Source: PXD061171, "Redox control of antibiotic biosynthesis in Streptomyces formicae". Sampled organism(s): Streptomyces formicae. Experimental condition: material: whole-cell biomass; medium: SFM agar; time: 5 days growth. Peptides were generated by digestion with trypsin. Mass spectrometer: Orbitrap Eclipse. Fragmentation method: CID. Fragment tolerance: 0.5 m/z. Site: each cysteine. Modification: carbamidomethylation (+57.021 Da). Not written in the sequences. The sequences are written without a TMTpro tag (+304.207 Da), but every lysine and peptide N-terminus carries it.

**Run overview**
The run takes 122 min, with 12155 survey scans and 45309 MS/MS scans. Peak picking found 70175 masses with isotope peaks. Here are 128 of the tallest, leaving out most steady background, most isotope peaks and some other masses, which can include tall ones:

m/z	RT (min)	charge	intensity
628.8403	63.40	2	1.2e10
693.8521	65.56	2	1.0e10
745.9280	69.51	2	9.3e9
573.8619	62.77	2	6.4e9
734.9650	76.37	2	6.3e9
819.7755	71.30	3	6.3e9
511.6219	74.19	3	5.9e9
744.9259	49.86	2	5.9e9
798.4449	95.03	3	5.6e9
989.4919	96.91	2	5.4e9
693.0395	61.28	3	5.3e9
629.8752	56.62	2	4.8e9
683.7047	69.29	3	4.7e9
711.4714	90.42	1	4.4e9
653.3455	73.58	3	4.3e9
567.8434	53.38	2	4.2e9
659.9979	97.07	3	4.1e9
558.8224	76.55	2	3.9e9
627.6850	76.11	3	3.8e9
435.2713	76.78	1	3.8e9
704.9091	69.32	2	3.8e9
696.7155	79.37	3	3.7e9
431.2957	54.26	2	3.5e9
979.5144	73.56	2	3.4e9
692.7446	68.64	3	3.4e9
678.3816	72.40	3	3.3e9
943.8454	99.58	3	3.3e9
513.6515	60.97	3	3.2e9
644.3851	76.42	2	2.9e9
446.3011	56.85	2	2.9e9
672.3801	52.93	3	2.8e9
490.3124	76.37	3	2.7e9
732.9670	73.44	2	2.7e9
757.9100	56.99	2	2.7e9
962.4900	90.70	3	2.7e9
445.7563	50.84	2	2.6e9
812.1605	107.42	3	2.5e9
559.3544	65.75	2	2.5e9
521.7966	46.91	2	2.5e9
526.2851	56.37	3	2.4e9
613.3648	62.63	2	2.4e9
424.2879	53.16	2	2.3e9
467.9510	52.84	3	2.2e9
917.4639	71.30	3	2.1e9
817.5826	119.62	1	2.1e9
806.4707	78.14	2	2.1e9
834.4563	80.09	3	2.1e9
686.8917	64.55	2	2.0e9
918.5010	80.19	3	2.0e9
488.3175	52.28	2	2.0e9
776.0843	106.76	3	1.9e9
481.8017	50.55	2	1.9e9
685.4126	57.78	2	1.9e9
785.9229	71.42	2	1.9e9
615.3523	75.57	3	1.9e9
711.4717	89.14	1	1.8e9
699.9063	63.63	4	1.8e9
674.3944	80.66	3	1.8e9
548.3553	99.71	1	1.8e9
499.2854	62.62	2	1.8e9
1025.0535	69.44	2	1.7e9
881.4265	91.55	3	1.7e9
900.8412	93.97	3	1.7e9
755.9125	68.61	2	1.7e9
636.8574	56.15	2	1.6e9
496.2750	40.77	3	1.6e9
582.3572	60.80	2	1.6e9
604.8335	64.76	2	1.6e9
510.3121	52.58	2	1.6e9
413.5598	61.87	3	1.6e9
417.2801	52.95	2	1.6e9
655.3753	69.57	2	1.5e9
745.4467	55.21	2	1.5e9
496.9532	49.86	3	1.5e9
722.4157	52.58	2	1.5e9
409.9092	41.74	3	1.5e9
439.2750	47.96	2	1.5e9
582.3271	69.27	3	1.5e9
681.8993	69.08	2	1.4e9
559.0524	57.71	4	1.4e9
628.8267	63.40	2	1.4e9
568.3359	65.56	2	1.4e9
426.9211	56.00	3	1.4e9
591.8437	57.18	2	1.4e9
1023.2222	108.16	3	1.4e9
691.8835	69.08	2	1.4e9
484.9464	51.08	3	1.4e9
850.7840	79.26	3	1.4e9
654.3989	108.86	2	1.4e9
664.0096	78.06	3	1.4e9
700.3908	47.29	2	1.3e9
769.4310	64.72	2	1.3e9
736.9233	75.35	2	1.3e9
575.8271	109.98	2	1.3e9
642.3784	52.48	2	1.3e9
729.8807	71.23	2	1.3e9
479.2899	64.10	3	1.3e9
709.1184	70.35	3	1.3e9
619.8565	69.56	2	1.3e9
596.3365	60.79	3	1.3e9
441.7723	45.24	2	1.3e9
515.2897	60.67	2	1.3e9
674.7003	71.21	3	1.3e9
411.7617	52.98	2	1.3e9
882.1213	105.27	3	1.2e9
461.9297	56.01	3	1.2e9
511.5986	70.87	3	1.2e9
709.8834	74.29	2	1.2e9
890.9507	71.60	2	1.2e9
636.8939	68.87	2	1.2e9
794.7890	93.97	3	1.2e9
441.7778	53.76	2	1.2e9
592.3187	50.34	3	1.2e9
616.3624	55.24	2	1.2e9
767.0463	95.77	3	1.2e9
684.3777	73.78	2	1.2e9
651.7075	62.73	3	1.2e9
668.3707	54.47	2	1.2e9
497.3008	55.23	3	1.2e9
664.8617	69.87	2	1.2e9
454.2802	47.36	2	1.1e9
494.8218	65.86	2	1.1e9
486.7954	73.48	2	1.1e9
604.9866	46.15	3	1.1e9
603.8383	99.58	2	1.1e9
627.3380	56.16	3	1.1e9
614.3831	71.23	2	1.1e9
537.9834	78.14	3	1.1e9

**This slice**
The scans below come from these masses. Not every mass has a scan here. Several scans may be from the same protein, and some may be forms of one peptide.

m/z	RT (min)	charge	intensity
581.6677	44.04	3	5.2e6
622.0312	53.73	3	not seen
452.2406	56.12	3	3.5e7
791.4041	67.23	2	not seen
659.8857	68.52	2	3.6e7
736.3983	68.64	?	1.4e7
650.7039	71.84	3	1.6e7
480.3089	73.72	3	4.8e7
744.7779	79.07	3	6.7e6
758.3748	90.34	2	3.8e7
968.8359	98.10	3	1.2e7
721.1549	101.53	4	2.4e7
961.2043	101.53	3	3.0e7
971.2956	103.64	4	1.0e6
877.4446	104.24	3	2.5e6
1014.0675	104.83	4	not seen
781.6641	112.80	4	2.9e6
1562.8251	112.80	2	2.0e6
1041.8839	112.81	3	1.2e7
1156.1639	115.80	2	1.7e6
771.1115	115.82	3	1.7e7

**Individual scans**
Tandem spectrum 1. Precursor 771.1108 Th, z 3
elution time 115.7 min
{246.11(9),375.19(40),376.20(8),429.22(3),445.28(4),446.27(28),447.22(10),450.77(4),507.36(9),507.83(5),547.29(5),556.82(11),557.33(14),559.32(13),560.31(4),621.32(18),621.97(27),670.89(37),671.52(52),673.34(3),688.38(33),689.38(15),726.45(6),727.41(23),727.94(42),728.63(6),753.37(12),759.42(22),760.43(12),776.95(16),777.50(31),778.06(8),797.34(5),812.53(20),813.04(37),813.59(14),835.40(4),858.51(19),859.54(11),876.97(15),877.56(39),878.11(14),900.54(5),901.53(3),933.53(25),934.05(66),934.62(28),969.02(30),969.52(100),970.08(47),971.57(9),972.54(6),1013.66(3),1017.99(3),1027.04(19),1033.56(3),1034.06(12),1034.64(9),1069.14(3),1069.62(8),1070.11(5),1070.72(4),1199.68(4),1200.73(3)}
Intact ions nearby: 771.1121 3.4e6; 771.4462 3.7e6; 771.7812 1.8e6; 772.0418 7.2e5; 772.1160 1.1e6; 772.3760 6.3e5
Assignments:
| m/z | ion |
|---|---|
| 246.11 | y2 |
| 375.19 | y3 |
| 376.20 | y3 13C |
| 429.22 | y4-NH3 |
| 446.27 | y4 |
| 447.22 | y4 13C |
| 507.36 | b7++ |
| 547.29 | b2 |
| 556.82 | b8++ |
| 559.32 | y5 |
| 560.31 | y5 13C |
| 621.32 | b9++ |
| 670.89 | b10++ |
| 688.38 | y6 |
| 689.38 | y6 13C |
| 727.41 | b11++ |
| 759.42 | y7 |
| 760.43 | y7 13C |
| 776.95 | b12++ |
| 812.53 | b13++ |
| 858.51 | y8 |
| 859.54 | y8 13C |
| 876.97 | b14++ |
| 900.54 | b6 |
| 901.53 | b6 13C |
| 934.05 | b15++ |
| 969.52 | b16++ |
| 971.57 | y9 |
| 972.54 | y9 13C |
| 1013.66 | b7 |
| 1034.06 | b17++ |
| 1069.14 | b18++ |
| 1199.68 | y11 |
| 1200.73 | y11 13C |
Proposed peptide: ELPAGQLVEVLVAELAEAR
Certainty: confident, 99%
Source protein: Probable nitronate monooxygenase (KY5_2668c, A0A291Q843)

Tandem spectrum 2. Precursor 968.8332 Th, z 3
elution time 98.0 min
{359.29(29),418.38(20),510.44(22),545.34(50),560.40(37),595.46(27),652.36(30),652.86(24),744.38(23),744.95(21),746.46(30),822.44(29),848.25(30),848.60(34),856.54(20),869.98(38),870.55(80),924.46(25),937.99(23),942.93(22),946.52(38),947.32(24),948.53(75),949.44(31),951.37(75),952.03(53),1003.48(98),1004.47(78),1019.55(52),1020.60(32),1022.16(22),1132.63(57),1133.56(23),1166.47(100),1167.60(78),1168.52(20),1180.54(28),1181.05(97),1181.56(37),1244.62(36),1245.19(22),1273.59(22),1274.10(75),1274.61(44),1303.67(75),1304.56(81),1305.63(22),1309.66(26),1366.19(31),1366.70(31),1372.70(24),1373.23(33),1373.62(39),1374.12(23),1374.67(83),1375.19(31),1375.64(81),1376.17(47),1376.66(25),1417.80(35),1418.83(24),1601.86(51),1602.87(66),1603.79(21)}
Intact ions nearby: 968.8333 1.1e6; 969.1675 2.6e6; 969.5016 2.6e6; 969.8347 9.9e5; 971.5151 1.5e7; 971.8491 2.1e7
Assignments:
| m/z | ion |
|---|---|
| 359.29 | y3 |
| 418.38 | b1 |
| 510.44 | b7++ |
| 545.34 | y5 |
| 560.40 | b3 |
| 595.46 | b9++ |
| 652.36 | y12++ |
| 744.38 | y14++ |
| 746.46 | b4 |
| 869.98 | b14++ |
| 946.52 | y9 |
| 947.32 | y9 13C |
| 948.53 | b6 |
| 949.44 | b6 13C |
| 951.37 | b15++ |
| 1003.48 | y10 |
| 1004.47 | y10 13C |
| 1019.55 | b7 |
| 1020.60 | b7 13C |
| 1132.63 | b8 |
| 1133.56 | b8 13C |
| 1166.47 | y11 |
| 1167.60 | y11 13C |
| 1181.05 | b20++ |
| 1274.10 | b22++ |
| 1303.67 | y12 |
| 1374.67 | y13 |
| 1417.80 | b11 |
| 1418.83 | b11 13C |
| 1601.86 | b13 |
| 1602.87 | y15 |
| 1603.79 | y15 13C |
Proposed peptide: LAAWSDAIGLDLAHYGTQGDADAIR
Certainty: confident, 99%
Source protein: Malonyl CoA-acyl carrier protein transacylase (KY5_2465, A0A291Q7L2)

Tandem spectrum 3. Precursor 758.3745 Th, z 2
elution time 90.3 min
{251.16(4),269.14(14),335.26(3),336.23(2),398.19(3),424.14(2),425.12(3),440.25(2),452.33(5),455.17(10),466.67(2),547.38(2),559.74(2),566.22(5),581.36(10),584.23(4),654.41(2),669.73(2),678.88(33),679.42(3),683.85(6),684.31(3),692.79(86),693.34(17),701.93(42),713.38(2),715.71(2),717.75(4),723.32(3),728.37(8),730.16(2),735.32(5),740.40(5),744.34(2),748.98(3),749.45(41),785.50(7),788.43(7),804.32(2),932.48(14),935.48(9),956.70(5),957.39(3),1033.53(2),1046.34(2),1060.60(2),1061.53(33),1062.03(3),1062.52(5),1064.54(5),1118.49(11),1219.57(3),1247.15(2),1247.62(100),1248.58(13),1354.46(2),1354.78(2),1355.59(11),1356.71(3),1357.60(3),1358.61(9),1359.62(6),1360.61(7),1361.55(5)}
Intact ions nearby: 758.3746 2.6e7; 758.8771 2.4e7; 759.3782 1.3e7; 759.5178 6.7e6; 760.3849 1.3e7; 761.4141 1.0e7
Assignments:
| m/z | ion |
|---|---|
| 251.16 | y2-H2O |
| 269.14 | y2 |
| 398.19 | y3 |
| 452.33 | b1 |
| 455.17 | y4 |
| 566.22 | y5-H2O |
| 581.36 | b2 |
| 584.23 | y5 |
| 692.79 | b9++ |
| 713.38 | y6-H2O |
| 728.37 | b3 |
| 749.45 | precursor-H2O++ |
| 785.50 | b4 |
| 788.43 | y7 |
| 932.48 | b5 |
| 935.48 | y8 |
| 1061.53 | b6 |
| 1064.54 | y9 |
| 1118.49 | b7 |
| 1219.57 | a8 |
| 1247.62 | b8 |
| 1248.58 | b8 13C |
Proposed peptide: FEFGFEGEHL
Certainty: confident, 99%
Source protein: Phosphoribosylaminoimidazole-succinocarboxamide synthase (purC, A0A291QAU1)

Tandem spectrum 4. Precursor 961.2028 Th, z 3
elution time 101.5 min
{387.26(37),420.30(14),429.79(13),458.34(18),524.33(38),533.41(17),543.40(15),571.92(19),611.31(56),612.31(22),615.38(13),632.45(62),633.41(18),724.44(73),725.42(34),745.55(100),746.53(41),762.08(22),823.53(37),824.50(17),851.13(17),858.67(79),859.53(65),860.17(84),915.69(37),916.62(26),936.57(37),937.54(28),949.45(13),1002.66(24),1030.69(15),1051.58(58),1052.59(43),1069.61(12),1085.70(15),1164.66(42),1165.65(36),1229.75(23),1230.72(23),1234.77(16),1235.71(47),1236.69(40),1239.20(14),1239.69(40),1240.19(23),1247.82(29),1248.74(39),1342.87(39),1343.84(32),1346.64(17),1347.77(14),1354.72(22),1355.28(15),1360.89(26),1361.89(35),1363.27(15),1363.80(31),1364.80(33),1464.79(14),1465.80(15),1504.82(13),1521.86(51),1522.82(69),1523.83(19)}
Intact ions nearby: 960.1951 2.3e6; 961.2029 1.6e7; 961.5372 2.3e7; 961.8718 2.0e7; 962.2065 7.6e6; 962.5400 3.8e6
Assignments:
| m/z | ion |
|---|---|
| 387.26 | y3 |
| 420.30 | b1 |
| 458.34 | b6++ |
| 524.33 | y4 |
| 533.41 | b2 |
| 611.31 | y5 |
| 612.31 | y5 13C |
| 632.45 | b3 |
| 633.41 | b3 13C |
| 724.44 | y6 |
| 725.42 | y6 13C |
| 745.55 | b4 |
| 746.53 | b4 13C |
| 823.53 | y7 |
| 824.50 | y7 13C |
| 858.67 | b5 |
| 915.69 | b6 |
| 916.62 | b6 13C |
| 936.57 | y8 |
| 937.54 | y8 13C |
| 1002.66 | b7 |
| 1051.58 | y9 |
| 1052.59 | y9 13C |
| 1085.70 | b8-H2O |
| 1164.66 | y10 |
| 1165.65 | y10 13C |
| 1229.75 | b10-H2O |
| 1235.71 | y11 |
| 1236.69 | y11 13C |
| 1247.82 | b10 |
| 1342.87 | b11-H2O |
| 1343.84 | b11-H2O 13C |
| 1354.72 | b24++ |
| 1360.89 | b11 |
| 1363.80 | y12 |
| 1364.80 | y12 13C |
| 1464.79 | y13 |
| 1465.80 | y13 13C |
| 1504.82 | y14-NH3 |
| 1521.86 | y14 |
Proposed peptide: DIVILGSTGSIGTQAIDLVLSHPDR
Certainty: confident, 99%
Source protein: 1-deoxy-D-xylulose 5-phosphate reductoisomerase (dxr, A0A291QH61)

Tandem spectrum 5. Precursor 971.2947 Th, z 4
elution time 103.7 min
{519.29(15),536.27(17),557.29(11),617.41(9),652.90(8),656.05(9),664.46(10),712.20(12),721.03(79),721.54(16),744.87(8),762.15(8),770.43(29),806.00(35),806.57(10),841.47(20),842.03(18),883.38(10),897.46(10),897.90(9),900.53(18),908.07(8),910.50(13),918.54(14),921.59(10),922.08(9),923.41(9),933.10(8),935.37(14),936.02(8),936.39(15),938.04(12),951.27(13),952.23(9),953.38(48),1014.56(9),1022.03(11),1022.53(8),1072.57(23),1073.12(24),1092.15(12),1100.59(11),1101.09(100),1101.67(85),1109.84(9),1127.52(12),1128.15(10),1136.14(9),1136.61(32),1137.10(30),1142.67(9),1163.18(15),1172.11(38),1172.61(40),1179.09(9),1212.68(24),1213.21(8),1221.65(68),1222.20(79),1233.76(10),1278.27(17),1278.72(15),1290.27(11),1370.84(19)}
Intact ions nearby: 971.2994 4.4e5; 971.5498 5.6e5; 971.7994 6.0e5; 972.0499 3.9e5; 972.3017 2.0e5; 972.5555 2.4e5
Assignments:
| m/z | ion |
|---|---|
| 519.29 | b2 |
| 557.29 | y5 |
| 721.03 | b12++ |
| 806.00 | b14++ |
| 900.53 | b6 |
| 1014.56 | b7 |
| 1022.03 | y16++ |
| 1072.57 | y17++ |
| 1101.09 | y18++ |
| 1136.61 | y19++ |
| 1142.67 | b9 |
| 1172.61 | y20++ |
| 1221.65 | y21++ |
| 1233.76 | y8 |
| 1278.27 | y22++ |
| 1370.84 | y24++ |
Proposed peptide: LTPANVNGAGQIVAAGTLEQLAALAEDKPEGVR
Certainty: confident, 99%
Source protein: Malonyl CoA-acyl carrier protein transacylase (KY5_2465, A0A291Q7L2)

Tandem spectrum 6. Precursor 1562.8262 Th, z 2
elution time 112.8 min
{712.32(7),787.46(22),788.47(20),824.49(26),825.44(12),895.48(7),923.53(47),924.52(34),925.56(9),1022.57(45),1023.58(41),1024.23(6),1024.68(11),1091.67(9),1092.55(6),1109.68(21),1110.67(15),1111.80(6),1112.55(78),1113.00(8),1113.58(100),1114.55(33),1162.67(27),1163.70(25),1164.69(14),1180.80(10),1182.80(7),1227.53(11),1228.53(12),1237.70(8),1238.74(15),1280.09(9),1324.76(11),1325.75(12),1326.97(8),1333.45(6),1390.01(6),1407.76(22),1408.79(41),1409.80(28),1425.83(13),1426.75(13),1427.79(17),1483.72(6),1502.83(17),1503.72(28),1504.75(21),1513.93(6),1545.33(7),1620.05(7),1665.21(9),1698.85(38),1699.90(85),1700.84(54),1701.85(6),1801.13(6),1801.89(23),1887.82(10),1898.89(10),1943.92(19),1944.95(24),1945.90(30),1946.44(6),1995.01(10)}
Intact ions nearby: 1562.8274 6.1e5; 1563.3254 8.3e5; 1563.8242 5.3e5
Assignments:
| m/z | ion |
|---|---|
| 787.46 | y7 |
| 824.49 | b4 |
| 825.44 | b4 13C |
| 895.48 | a5 |
| 923.53 | b5 |
| 924.52 | b5 13C |
| 1022.57 | b6 |
| 1091.67 | b7-H2O |
| 1092.55 | b7-H2O 13C |
| 1109.68 | b7 |
| 1110.67 | b7 13C |
| 1112.55 | y10 |
| 1162.67 | b8-H2O |
| 1163.70 | b8-H2O 13C |
| 1180.80 | b8 |
| 1227.53 | y11 |
| 1237.70 | b9 |
| 1324.76 | b10 |
| 1407.76 | b11-H2O |
| 1425.83 | b11 |
| 1426.75 | b11 13C |
| 1427.79 | y13-H2O |
| 1502.83 | y14 |
| 1698.85 | y16 |
| 1943.92 | y19 |
| 1944.95 | y19 13C |
Proposed peptide: VFCLVVSAGSTPVGAFDPIDELADIAR via the M+1 peak
Certainty: fairly confident, 90%
Source protein: Diaminobutyrate-pyruvate transaminase & L-2,4-diaminobutyrate decarboxylase (KY5_6408c, A0A291QIU2)

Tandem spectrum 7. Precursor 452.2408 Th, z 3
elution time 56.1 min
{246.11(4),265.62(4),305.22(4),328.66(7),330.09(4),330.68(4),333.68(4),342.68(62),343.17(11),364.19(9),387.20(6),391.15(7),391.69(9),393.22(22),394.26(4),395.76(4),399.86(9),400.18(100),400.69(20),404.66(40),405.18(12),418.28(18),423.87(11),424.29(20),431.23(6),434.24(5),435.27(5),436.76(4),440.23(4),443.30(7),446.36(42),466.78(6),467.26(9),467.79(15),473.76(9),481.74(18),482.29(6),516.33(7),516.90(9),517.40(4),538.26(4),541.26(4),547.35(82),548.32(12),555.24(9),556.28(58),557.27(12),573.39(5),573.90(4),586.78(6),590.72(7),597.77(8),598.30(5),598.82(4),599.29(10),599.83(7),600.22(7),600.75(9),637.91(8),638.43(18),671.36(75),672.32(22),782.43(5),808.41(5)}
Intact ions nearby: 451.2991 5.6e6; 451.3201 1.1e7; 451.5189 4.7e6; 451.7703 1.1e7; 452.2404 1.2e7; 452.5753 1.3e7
Assignments:
| m/z | ion |
|---|---|
| 246.11 | y2 |
| 342.68 | b3++ |
| 393.22 | y3 |
| 394.26 | y3 13C |
| 400.18 | b4++ |
| 404.66 | y6++ |
| 418.28 | b1 |
| 446.36 | precursor-H2O+++ |
| 481.74 | b5++ |
| 547.35 | b2 |
| 548.32 | b2 13C |
| 555.24 | b6++ |
| 556.28 | y4 |
| 557.27 | y4 13C |
| 671.36 | y5 |
| 672.32 | y5 13C |
| 808.41 | y6 |
Proposed peptide: IEHDYFAR
Certainty: confident, 99%
Source protein: Methyltransferase domain-containing protein (KY5_4293, A0A291QC79)

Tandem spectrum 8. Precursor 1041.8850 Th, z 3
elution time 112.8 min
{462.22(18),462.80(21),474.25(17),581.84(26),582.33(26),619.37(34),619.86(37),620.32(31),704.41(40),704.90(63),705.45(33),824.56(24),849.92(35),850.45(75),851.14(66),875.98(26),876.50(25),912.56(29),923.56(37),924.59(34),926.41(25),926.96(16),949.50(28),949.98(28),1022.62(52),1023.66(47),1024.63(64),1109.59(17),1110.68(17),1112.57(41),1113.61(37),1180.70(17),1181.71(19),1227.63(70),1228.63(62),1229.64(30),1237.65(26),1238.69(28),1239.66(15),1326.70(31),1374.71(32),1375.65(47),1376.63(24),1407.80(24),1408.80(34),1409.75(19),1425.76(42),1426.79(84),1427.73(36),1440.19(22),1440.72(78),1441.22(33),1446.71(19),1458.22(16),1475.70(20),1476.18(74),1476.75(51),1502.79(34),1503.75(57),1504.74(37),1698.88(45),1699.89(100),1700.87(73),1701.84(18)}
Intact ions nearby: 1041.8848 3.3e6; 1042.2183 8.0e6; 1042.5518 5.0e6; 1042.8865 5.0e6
Assignments:
| m/z | ion |
|---|---|
| 474.25 | y4 |
| 824.56 | b4 |
| 849.92 | y16++ |
| 923.56 | b5 |
| 949.50 | b16++ |
| 1022.62 | b6 |
| 1109.59 | b7 |
| 1112.57 | y10 |
| 1180.70 | b8 |
| 1227.63 | y11 |
| 1228.63 | y11 13C |
| 1237.65 | b9 |
| 1374.71 | y12 |
| 1407.80 | b11-H2O |
| 1425.76 | b11 |
| 1440.19 | b25++ |
| 1475.70 | b26++ |
| 1502.79 | y14 |
| 1698.88 | y16 |
Proposed peptide: VFCLVVSAGSTPVGAFDPIDELADIAR
Certainty: fairly confident, 90%
Source protein: Diaminobutyrate-pyruvate transaminase & L-2,4-diaminobutyrate decarboxylase (KY5_6408c, A0A291QIU2)

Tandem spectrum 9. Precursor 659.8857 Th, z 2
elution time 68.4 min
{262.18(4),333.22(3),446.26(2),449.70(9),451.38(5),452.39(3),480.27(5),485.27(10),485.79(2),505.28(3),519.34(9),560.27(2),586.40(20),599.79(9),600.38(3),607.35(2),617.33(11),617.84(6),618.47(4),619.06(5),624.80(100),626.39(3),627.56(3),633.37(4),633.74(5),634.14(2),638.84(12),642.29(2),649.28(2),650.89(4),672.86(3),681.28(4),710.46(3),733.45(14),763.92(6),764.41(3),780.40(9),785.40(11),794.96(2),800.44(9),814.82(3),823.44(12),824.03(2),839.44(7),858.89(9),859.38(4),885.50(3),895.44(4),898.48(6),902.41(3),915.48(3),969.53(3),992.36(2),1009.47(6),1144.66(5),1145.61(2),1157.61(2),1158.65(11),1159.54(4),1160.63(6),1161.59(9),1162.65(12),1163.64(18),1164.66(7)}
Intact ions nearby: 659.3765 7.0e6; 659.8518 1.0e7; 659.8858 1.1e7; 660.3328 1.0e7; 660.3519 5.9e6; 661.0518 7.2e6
Assignments:
| m/z | ion |
|---|---|
| 519.34 | b2 |
| 586.40 | y6 |
| 600.38 | b3-H2O |
| 733.45 | b4 |
| 800.44 | y8 |
| 898.48 | y9-NH3 |
| 915.48 | y9 |
| 1144.66 | b9 |
| 1145.61 | b9 13C |
Proposed peptide: VDVDGVAALR
Certainty: fairly confident, 90%
Source protein: Diaminobutyrate-pyruvate transaminase & L-2,4-diaminobutyrate decarboxylase (KY5_6408c, A0A291QIU2)

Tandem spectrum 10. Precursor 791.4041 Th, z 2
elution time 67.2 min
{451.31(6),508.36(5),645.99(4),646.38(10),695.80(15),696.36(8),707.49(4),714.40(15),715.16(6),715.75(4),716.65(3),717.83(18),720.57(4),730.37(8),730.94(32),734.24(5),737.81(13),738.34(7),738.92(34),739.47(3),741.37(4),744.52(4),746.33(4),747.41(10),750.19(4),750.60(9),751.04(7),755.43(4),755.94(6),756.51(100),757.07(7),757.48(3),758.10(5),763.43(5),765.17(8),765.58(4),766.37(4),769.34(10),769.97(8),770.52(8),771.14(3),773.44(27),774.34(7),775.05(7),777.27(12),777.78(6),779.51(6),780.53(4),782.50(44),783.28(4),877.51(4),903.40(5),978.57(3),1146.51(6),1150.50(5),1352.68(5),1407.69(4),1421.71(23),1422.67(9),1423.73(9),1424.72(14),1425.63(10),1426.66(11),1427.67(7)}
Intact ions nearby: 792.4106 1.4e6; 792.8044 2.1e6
Assignments:
| m/z | ion |
|---|---|
| 646.38 | y5 |
| 782.50 | precursor-H2O++ |
| 903.40 | y7 |
| 1146.51 | y9 |
| 1150.50 | b7 |
| 1407.69 | b9 |
Proposed peptide: MNEEQLTWAR
Certainty: confident, 99%
Source protein: histidine kinase (KY5_8075c, A0A291QNJ8)

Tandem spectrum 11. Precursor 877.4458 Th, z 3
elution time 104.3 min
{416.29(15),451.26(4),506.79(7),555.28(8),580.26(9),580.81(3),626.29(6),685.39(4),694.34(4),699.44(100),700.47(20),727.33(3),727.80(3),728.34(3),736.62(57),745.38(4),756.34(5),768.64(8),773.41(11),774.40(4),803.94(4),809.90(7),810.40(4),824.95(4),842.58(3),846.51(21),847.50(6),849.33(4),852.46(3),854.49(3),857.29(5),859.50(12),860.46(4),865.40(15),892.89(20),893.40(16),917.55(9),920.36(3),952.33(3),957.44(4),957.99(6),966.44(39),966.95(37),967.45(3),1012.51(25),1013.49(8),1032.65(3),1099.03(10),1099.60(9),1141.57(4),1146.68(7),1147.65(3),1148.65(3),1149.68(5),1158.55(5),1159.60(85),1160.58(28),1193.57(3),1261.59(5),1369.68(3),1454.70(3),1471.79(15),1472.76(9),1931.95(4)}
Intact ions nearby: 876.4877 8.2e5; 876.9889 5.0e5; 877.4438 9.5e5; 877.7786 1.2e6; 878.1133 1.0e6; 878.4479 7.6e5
Assignments:
| m/z | ion |
|---|---|
| 416.29 | y4 |
| 580.26 | b7++ |
| 699.44 | y7 |
| 700.47 | y7 13C |
| 736.62 | y14++ |
| 809.90 | y15++ |
| 846.51 | y8 |
| 865.40 | b5 |
| 892.89 | b13++ |
| 917.55 | y9 |
| 957.44 | b14-H2O++ |
| 966.44 | b14++ |
| 1012.51 | b6 |
| 1013.49 | b6 13C |
| 1032.65 | y10 |
| 1099.03 | b17-H2O++ |
| 1141.57 | b7-H2O |
| 1146.68 | y11 |
| 1147.65 | y11 13C |
| 1159.60 | b7 |
| 1160.58 | b7 13C |
| 1261.59 | y12 |
| 1369.68 | b9 |
| 1454.70 | y14-NH3 |
| 1471.79 | y14 |
| 1472.76 | y14 13C |
| 1931.95 | b14 |
Proposed peptide: ASSWEFFPLDNDAFPSVGLAR
Certainty: confident, 99%
Source protein: 1-deoxy-D-xylulose 5-phosphate reductoisomerase (dxr, A0A291QH61)

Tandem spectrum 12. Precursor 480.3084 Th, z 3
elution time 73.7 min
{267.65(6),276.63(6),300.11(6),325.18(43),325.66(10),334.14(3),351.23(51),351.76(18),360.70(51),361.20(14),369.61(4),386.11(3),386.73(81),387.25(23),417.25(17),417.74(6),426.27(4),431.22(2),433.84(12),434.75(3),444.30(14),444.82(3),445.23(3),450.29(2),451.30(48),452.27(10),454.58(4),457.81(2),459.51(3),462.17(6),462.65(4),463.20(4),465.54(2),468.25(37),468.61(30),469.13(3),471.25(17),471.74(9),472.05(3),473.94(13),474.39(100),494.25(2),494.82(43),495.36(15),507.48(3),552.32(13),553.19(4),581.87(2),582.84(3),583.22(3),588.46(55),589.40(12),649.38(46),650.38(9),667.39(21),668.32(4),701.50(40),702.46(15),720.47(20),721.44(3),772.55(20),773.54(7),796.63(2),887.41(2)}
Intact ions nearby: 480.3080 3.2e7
Assignments:
| m/z | ion |
|---|---|
| 351.23 | b4++ |
| 361.20 | y4-NH3++ or y4-H2O++ |
| 386.73 | b5++ |
| 417.25 | y5-H2O++ |
| 426.27 | y5++ |
| 444.30 | b6++ |
| 451.30 | y1 |
| 452.27 | y1 13C |
| 474.39 | precursor-H2O+++ |
| 494.82 | b7++ |
| 552.32 | y2 |
| 553.19 | y2 13C |
| 588.46 | b3 |
| 589.40 | b3 13C |
| 649.38 | y3-H2O |
| 667.39 | y3 |
| 668.32 | y3 13C |
| 701.50 | b4 |
| 702.46 | b4 13C |
| 720.47 | y4-H2O |
| 772.55 | b5 |
| 773.54 | b5 13C |
Proposed peptide: GLILADTK
Certainty: leaning, 80%
Could also be: GIILADTK - doubtful, 15%
Source protein: Phosphoribosylaminoimidazole-succinocarboxamide synthase (purC, A0A291QAU1)

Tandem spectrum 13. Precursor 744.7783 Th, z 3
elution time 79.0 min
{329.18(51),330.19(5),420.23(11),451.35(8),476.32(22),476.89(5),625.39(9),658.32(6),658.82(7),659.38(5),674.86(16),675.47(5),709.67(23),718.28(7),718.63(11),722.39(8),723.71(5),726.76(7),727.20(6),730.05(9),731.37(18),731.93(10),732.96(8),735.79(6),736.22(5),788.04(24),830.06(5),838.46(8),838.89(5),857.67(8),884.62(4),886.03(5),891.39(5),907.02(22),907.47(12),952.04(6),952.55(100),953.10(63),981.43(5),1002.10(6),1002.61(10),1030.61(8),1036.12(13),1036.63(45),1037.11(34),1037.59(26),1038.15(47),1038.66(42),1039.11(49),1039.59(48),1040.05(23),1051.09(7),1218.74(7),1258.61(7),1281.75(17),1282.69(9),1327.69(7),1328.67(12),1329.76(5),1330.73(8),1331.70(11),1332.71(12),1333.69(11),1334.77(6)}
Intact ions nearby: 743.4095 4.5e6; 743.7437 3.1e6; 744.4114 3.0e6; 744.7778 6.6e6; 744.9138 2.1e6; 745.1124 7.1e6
Assignments:
| m/z | ion |
|---|---|
| 329.18 | y3 |
| 420.23 | b1 |
| 476.32 | b3++ |
| 625.39 | b6++ |
| 658.32 | y6 |
| 674.86 | b7++ |
| 722.39 | b8-H2O++ |
| 731.37 | b8++ |
| 788.04 | b9++ |
| 838.46 | b10++ |
| 857.67 | y13++ |
| 884.62 | y8 |
| 886.03 | b11-H2O++ |
| 907.02 | y14++ |
| 952.55 | b12++ |
| 1030.61 | b4-H2O |
| 1281.75 | y12 |
| 1282.69 | y12 13C |
| 1330.73 | b7-H2O |
Proposed peptide: DVKPSNVLLTLDGPR
Certainty: confident, 99%
Source protein: Putative serine/threonine protein kinase (KY5_4641, A0A291QD90)

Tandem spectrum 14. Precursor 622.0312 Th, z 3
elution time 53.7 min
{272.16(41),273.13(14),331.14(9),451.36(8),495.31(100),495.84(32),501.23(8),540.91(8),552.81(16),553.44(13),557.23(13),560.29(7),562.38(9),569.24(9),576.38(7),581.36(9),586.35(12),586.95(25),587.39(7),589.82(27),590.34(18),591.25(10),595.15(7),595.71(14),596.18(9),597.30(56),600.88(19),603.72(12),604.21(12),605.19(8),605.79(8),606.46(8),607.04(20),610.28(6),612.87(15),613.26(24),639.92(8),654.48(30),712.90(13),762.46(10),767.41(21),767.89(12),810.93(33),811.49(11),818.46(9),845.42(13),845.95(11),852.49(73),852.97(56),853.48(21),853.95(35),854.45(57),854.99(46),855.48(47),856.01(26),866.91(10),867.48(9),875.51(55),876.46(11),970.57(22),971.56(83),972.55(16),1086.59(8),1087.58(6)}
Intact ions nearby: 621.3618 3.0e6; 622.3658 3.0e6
Assignments:
| m/z | ion |
|---|---|
| 331.14 | y3 |
| 495.31 | y6++ |
| 552.81 | y7++ |
| 557.23 | y5 |
| 560.29 | b3 |
| 654.48 | b7++ |
| 767.41 | b9++ |
| 845.42 | b11++ |
| 875.51 | b6 |
| 876.46 | b6 13C |
| 1086.59 | y7-H2O |
Proposed peptide: AALAEDKPEGVR
Certainty: confident, 99%
Source protein: Malonyl CoA-acyl carrier protein transacylase (KY5_2465, A0A291Q7L2)

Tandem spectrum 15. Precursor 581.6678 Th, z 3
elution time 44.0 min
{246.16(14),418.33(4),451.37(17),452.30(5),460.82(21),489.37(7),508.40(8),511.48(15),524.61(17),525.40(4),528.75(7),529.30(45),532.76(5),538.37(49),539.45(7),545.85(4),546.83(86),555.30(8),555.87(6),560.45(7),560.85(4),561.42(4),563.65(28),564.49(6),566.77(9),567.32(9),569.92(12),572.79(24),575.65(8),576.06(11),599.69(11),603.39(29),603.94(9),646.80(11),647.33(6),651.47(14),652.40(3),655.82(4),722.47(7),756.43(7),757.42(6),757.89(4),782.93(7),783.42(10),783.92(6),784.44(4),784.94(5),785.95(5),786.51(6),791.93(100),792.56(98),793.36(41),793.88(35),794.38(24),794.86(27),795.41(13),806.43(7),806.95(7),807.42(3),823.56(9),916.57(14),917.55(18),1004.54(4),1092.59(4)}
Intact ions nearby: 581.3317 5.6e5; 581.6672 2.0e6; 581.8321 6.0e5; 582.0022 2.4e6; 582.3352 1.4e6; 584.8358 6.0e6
Assignments:
| m/z | ion |
|---|---|
| 451.37 | y1 |
| 452.30 | y1 13C |
| 460.82 | b5++ |
| 511.48 | b6++ or y7-H2O++ |
| 538.37 | y2 |
| 539.45 | y2 13C |
| 546.83 | b7++ |
| 576.06 | precursor-H2O+++ |
| 603.39 | b8++ |
| 646.80 | b9++ |
| 651.47 | y3 |
| 652.40 | y3 13C |
| 722.47 | y4 |
| 823.56 | y5 |
| 1004.54 | b6-NH3 |
| 1092.59 | b7 |
Proposed peptide: RENSETALSK
Certainty: confident, 99%
Source protein: Diaminobutyrate-pyruvate transaminase & L-2,4-diaminobutyrate decarboxylase (KY5_6408c, A0A291QIU2)

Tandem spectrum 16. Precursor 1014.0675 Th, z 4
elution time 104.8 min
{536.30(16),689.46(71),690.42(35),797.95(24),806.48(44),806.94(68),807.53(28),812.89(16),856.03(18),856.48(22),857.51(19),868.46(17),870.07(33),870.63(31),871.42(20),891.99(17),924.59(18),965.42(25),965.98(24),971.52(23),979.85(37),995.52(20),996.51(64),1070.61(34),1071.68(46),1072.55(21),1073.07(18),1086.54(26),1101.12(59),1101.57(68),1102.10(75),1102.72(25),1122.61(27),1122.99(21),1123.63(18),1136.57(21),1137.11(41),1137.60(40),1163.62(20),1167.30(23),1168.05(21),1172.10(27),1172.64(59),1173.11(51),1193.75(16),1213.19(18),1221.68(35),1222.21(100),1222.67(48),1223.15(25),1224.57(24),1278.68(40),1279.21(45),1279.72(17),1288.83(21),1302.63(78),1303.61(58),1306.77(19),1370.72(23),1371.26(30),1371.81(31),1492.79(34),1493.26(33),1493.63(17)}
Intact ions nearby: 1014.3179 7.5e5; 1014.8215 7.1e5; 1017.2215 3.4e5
Relative to scan 5, this peptide measures about 171.09 Da heavier. The peaks in common include that scan's y18++, y19++, y20++, y21++ and y22++.
Assignments:
| m/z | ion |
|---|---|
| 689.46 | b4 |
| 690.42 | b4 13C |
| 971.52 | b7 |
| 995.52 | y27+++ |
| 1070.61 | b8 |
| 1073.07 | y17++ |
| 1086.54 | y7-H2O |
| 1101.57 | y18++ |
| 1122.61 | y31+++ |
| 1137.11 | y19++ |
| 1172.64 | y20++ |
| 1193.75 | y33+++ |
| 1221.68 | y21++ |
| 1278.68 | y22++ |
| 1370.72 | b12 or y24++ |
| 1492.79 | y27++ |
Proposed peptide: LGLTPANVN[Deamidated]GAGQIVAAGTLEQLAALAEDKPEGVR
Certainty: leaning, 70%
Could also be: LGLTPAN[Deamidated]VNGAGQIVAAGTLEQLAALAEDKPEGVR - doubtful, 10%; LGLTPANVNGAGQ[Deamidated]IVAAGTLEQLAALAEDKPEGVR - doubtful, 5%
Source protein: Malonyl CoA-acyl carrier protein transacylase (KY5_2465, A0A291Q7L2)

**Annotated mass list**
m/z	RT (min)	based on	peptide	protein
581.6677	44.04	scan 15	RENSETALSK	Diaminobutyrate-pyruvate transaminase & L-2,4-diaminobutyrate decarboxylase (A0A291QIU2)
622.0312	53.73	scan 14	AALAEDKPEGVR	Malonyl CoA-acyl carrier protein transacylase (A0A291Q7L2)
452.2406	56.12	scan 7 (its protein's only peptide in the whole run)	IEHDYFAR	Methyltransferase domain-containing protein (A0A291QC79) (rests on one peptide)
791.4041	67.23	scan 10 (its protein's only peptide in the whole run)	MNEEQLTWAR	histidine kinase (A0A291QNJ8) (rests on one peptide)
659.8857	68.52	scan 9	VDVDGVAALR	Diaminobutyrate-pyruvate transaminase & L-2,4-diaminobutyrate decarboxylase (A0A291QIU2)
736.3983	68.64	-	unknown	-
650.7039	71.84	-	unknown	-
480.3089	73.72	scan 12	GLILADTK (I or L uncertain)	purC
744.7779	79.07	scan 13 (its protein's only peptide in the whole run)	DVKPSNVLLTLDGPR	Putative serine/threonine protein kinase (A0A291QD90) (rests on one peptide)
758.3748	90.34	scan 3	FEFGFEGEHL	purC
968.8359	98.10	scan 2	LAAWSDAIGLDLAHYGTQGDADAIR	Malonyl CoA-acyl carrier protein transacylase (A0A291Q7L2)
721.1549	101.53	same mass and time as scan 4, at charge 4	DIVILGSTGSIGTQAIDLVLSHPDR	dxr
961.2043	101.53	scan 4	DIVILGSTGSIGTQAIDLVLSHPDR	dxr
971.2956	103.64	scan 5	LTPANVNGAGQIVAAGTLEQLAALAEDKPEGVR	Malonyl CoA-acyl carrier protein transacylase (A0A291Q7L2)
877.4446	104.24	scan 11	ASSWEFFPLDNDAFPSVGLAR	dxr
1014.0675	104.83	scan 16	LGLTPANVN[Deamidated]GAGQIVAAGTLEQLAALAEDKPEGVR (site uncertain)	Malonyl CoA-acyl carrier protein transacylase (A0A291Q7L2)
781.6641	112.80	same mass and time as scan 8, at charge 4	VFCLVVSAGSTPVGAFDPIDELADIAR	Diaminobutyrate-pyruvate transaminase & L-2,4-diaminobutyrate decarboxylase (A0A291QIU2)
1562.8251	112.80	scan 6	VFCLVVSAGSTPVGAFDPIDELADIAR via the M+1 peak	Diaminobutyrate-pyruvate transaminase & L-2,4-diaminobutyrate decarboxylase (A0A291QIU2)
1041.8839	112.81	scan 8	VFCLVVSAGSTPVGAFDPIDELADIAR	Diaminobutyrate-pyruvate transaminase & L-2,4-diaminobutyrate decarboxylase (A0A291QIU2)
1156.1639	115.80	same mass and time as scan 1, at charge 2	ELPAGQLVEVLVAELAEAR	Probable nitronate monooxygenase (A0A291Q843)
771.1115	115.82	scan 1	ELPAGQLVEVLVAELAEAR	Probable nitronate monooxygenase (A0A291Q843)

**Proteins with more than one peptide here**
- Scans 2, 5, 14 and 16: 4 peptides of Malonyl CoA-acyl carrier protein transacylase (KY5_2465, A0A291Q7L2). These scans cover residues 30-54 and 144-178 of its 303 residues.
- Scans 3 and 12: 2 peptides of Phosphoribosylaminoimidazole-succinocarboxamide synthase (purC, A0A291QAU1). These scans cover residues 201-218 of its 298 residues.
- Scans 4 and 11: 2 peptides of 1-deoxy-D-xylulose 5-phosphate reductoisomerase (dxr, A0A291QH61). These scans cover residues 52-76 and 343-363 of its 446 residues.
- Scans 6, 8, 9 and 15: 3 peptides of Diaminobutyrate-pyruvate transaminase & L-2,4-diaminobutyrate decarboxylase (KY5_6408c, A0A291QIU2). These scans cover residues 27-36, 253-279 and 462-471 of its 508 residues.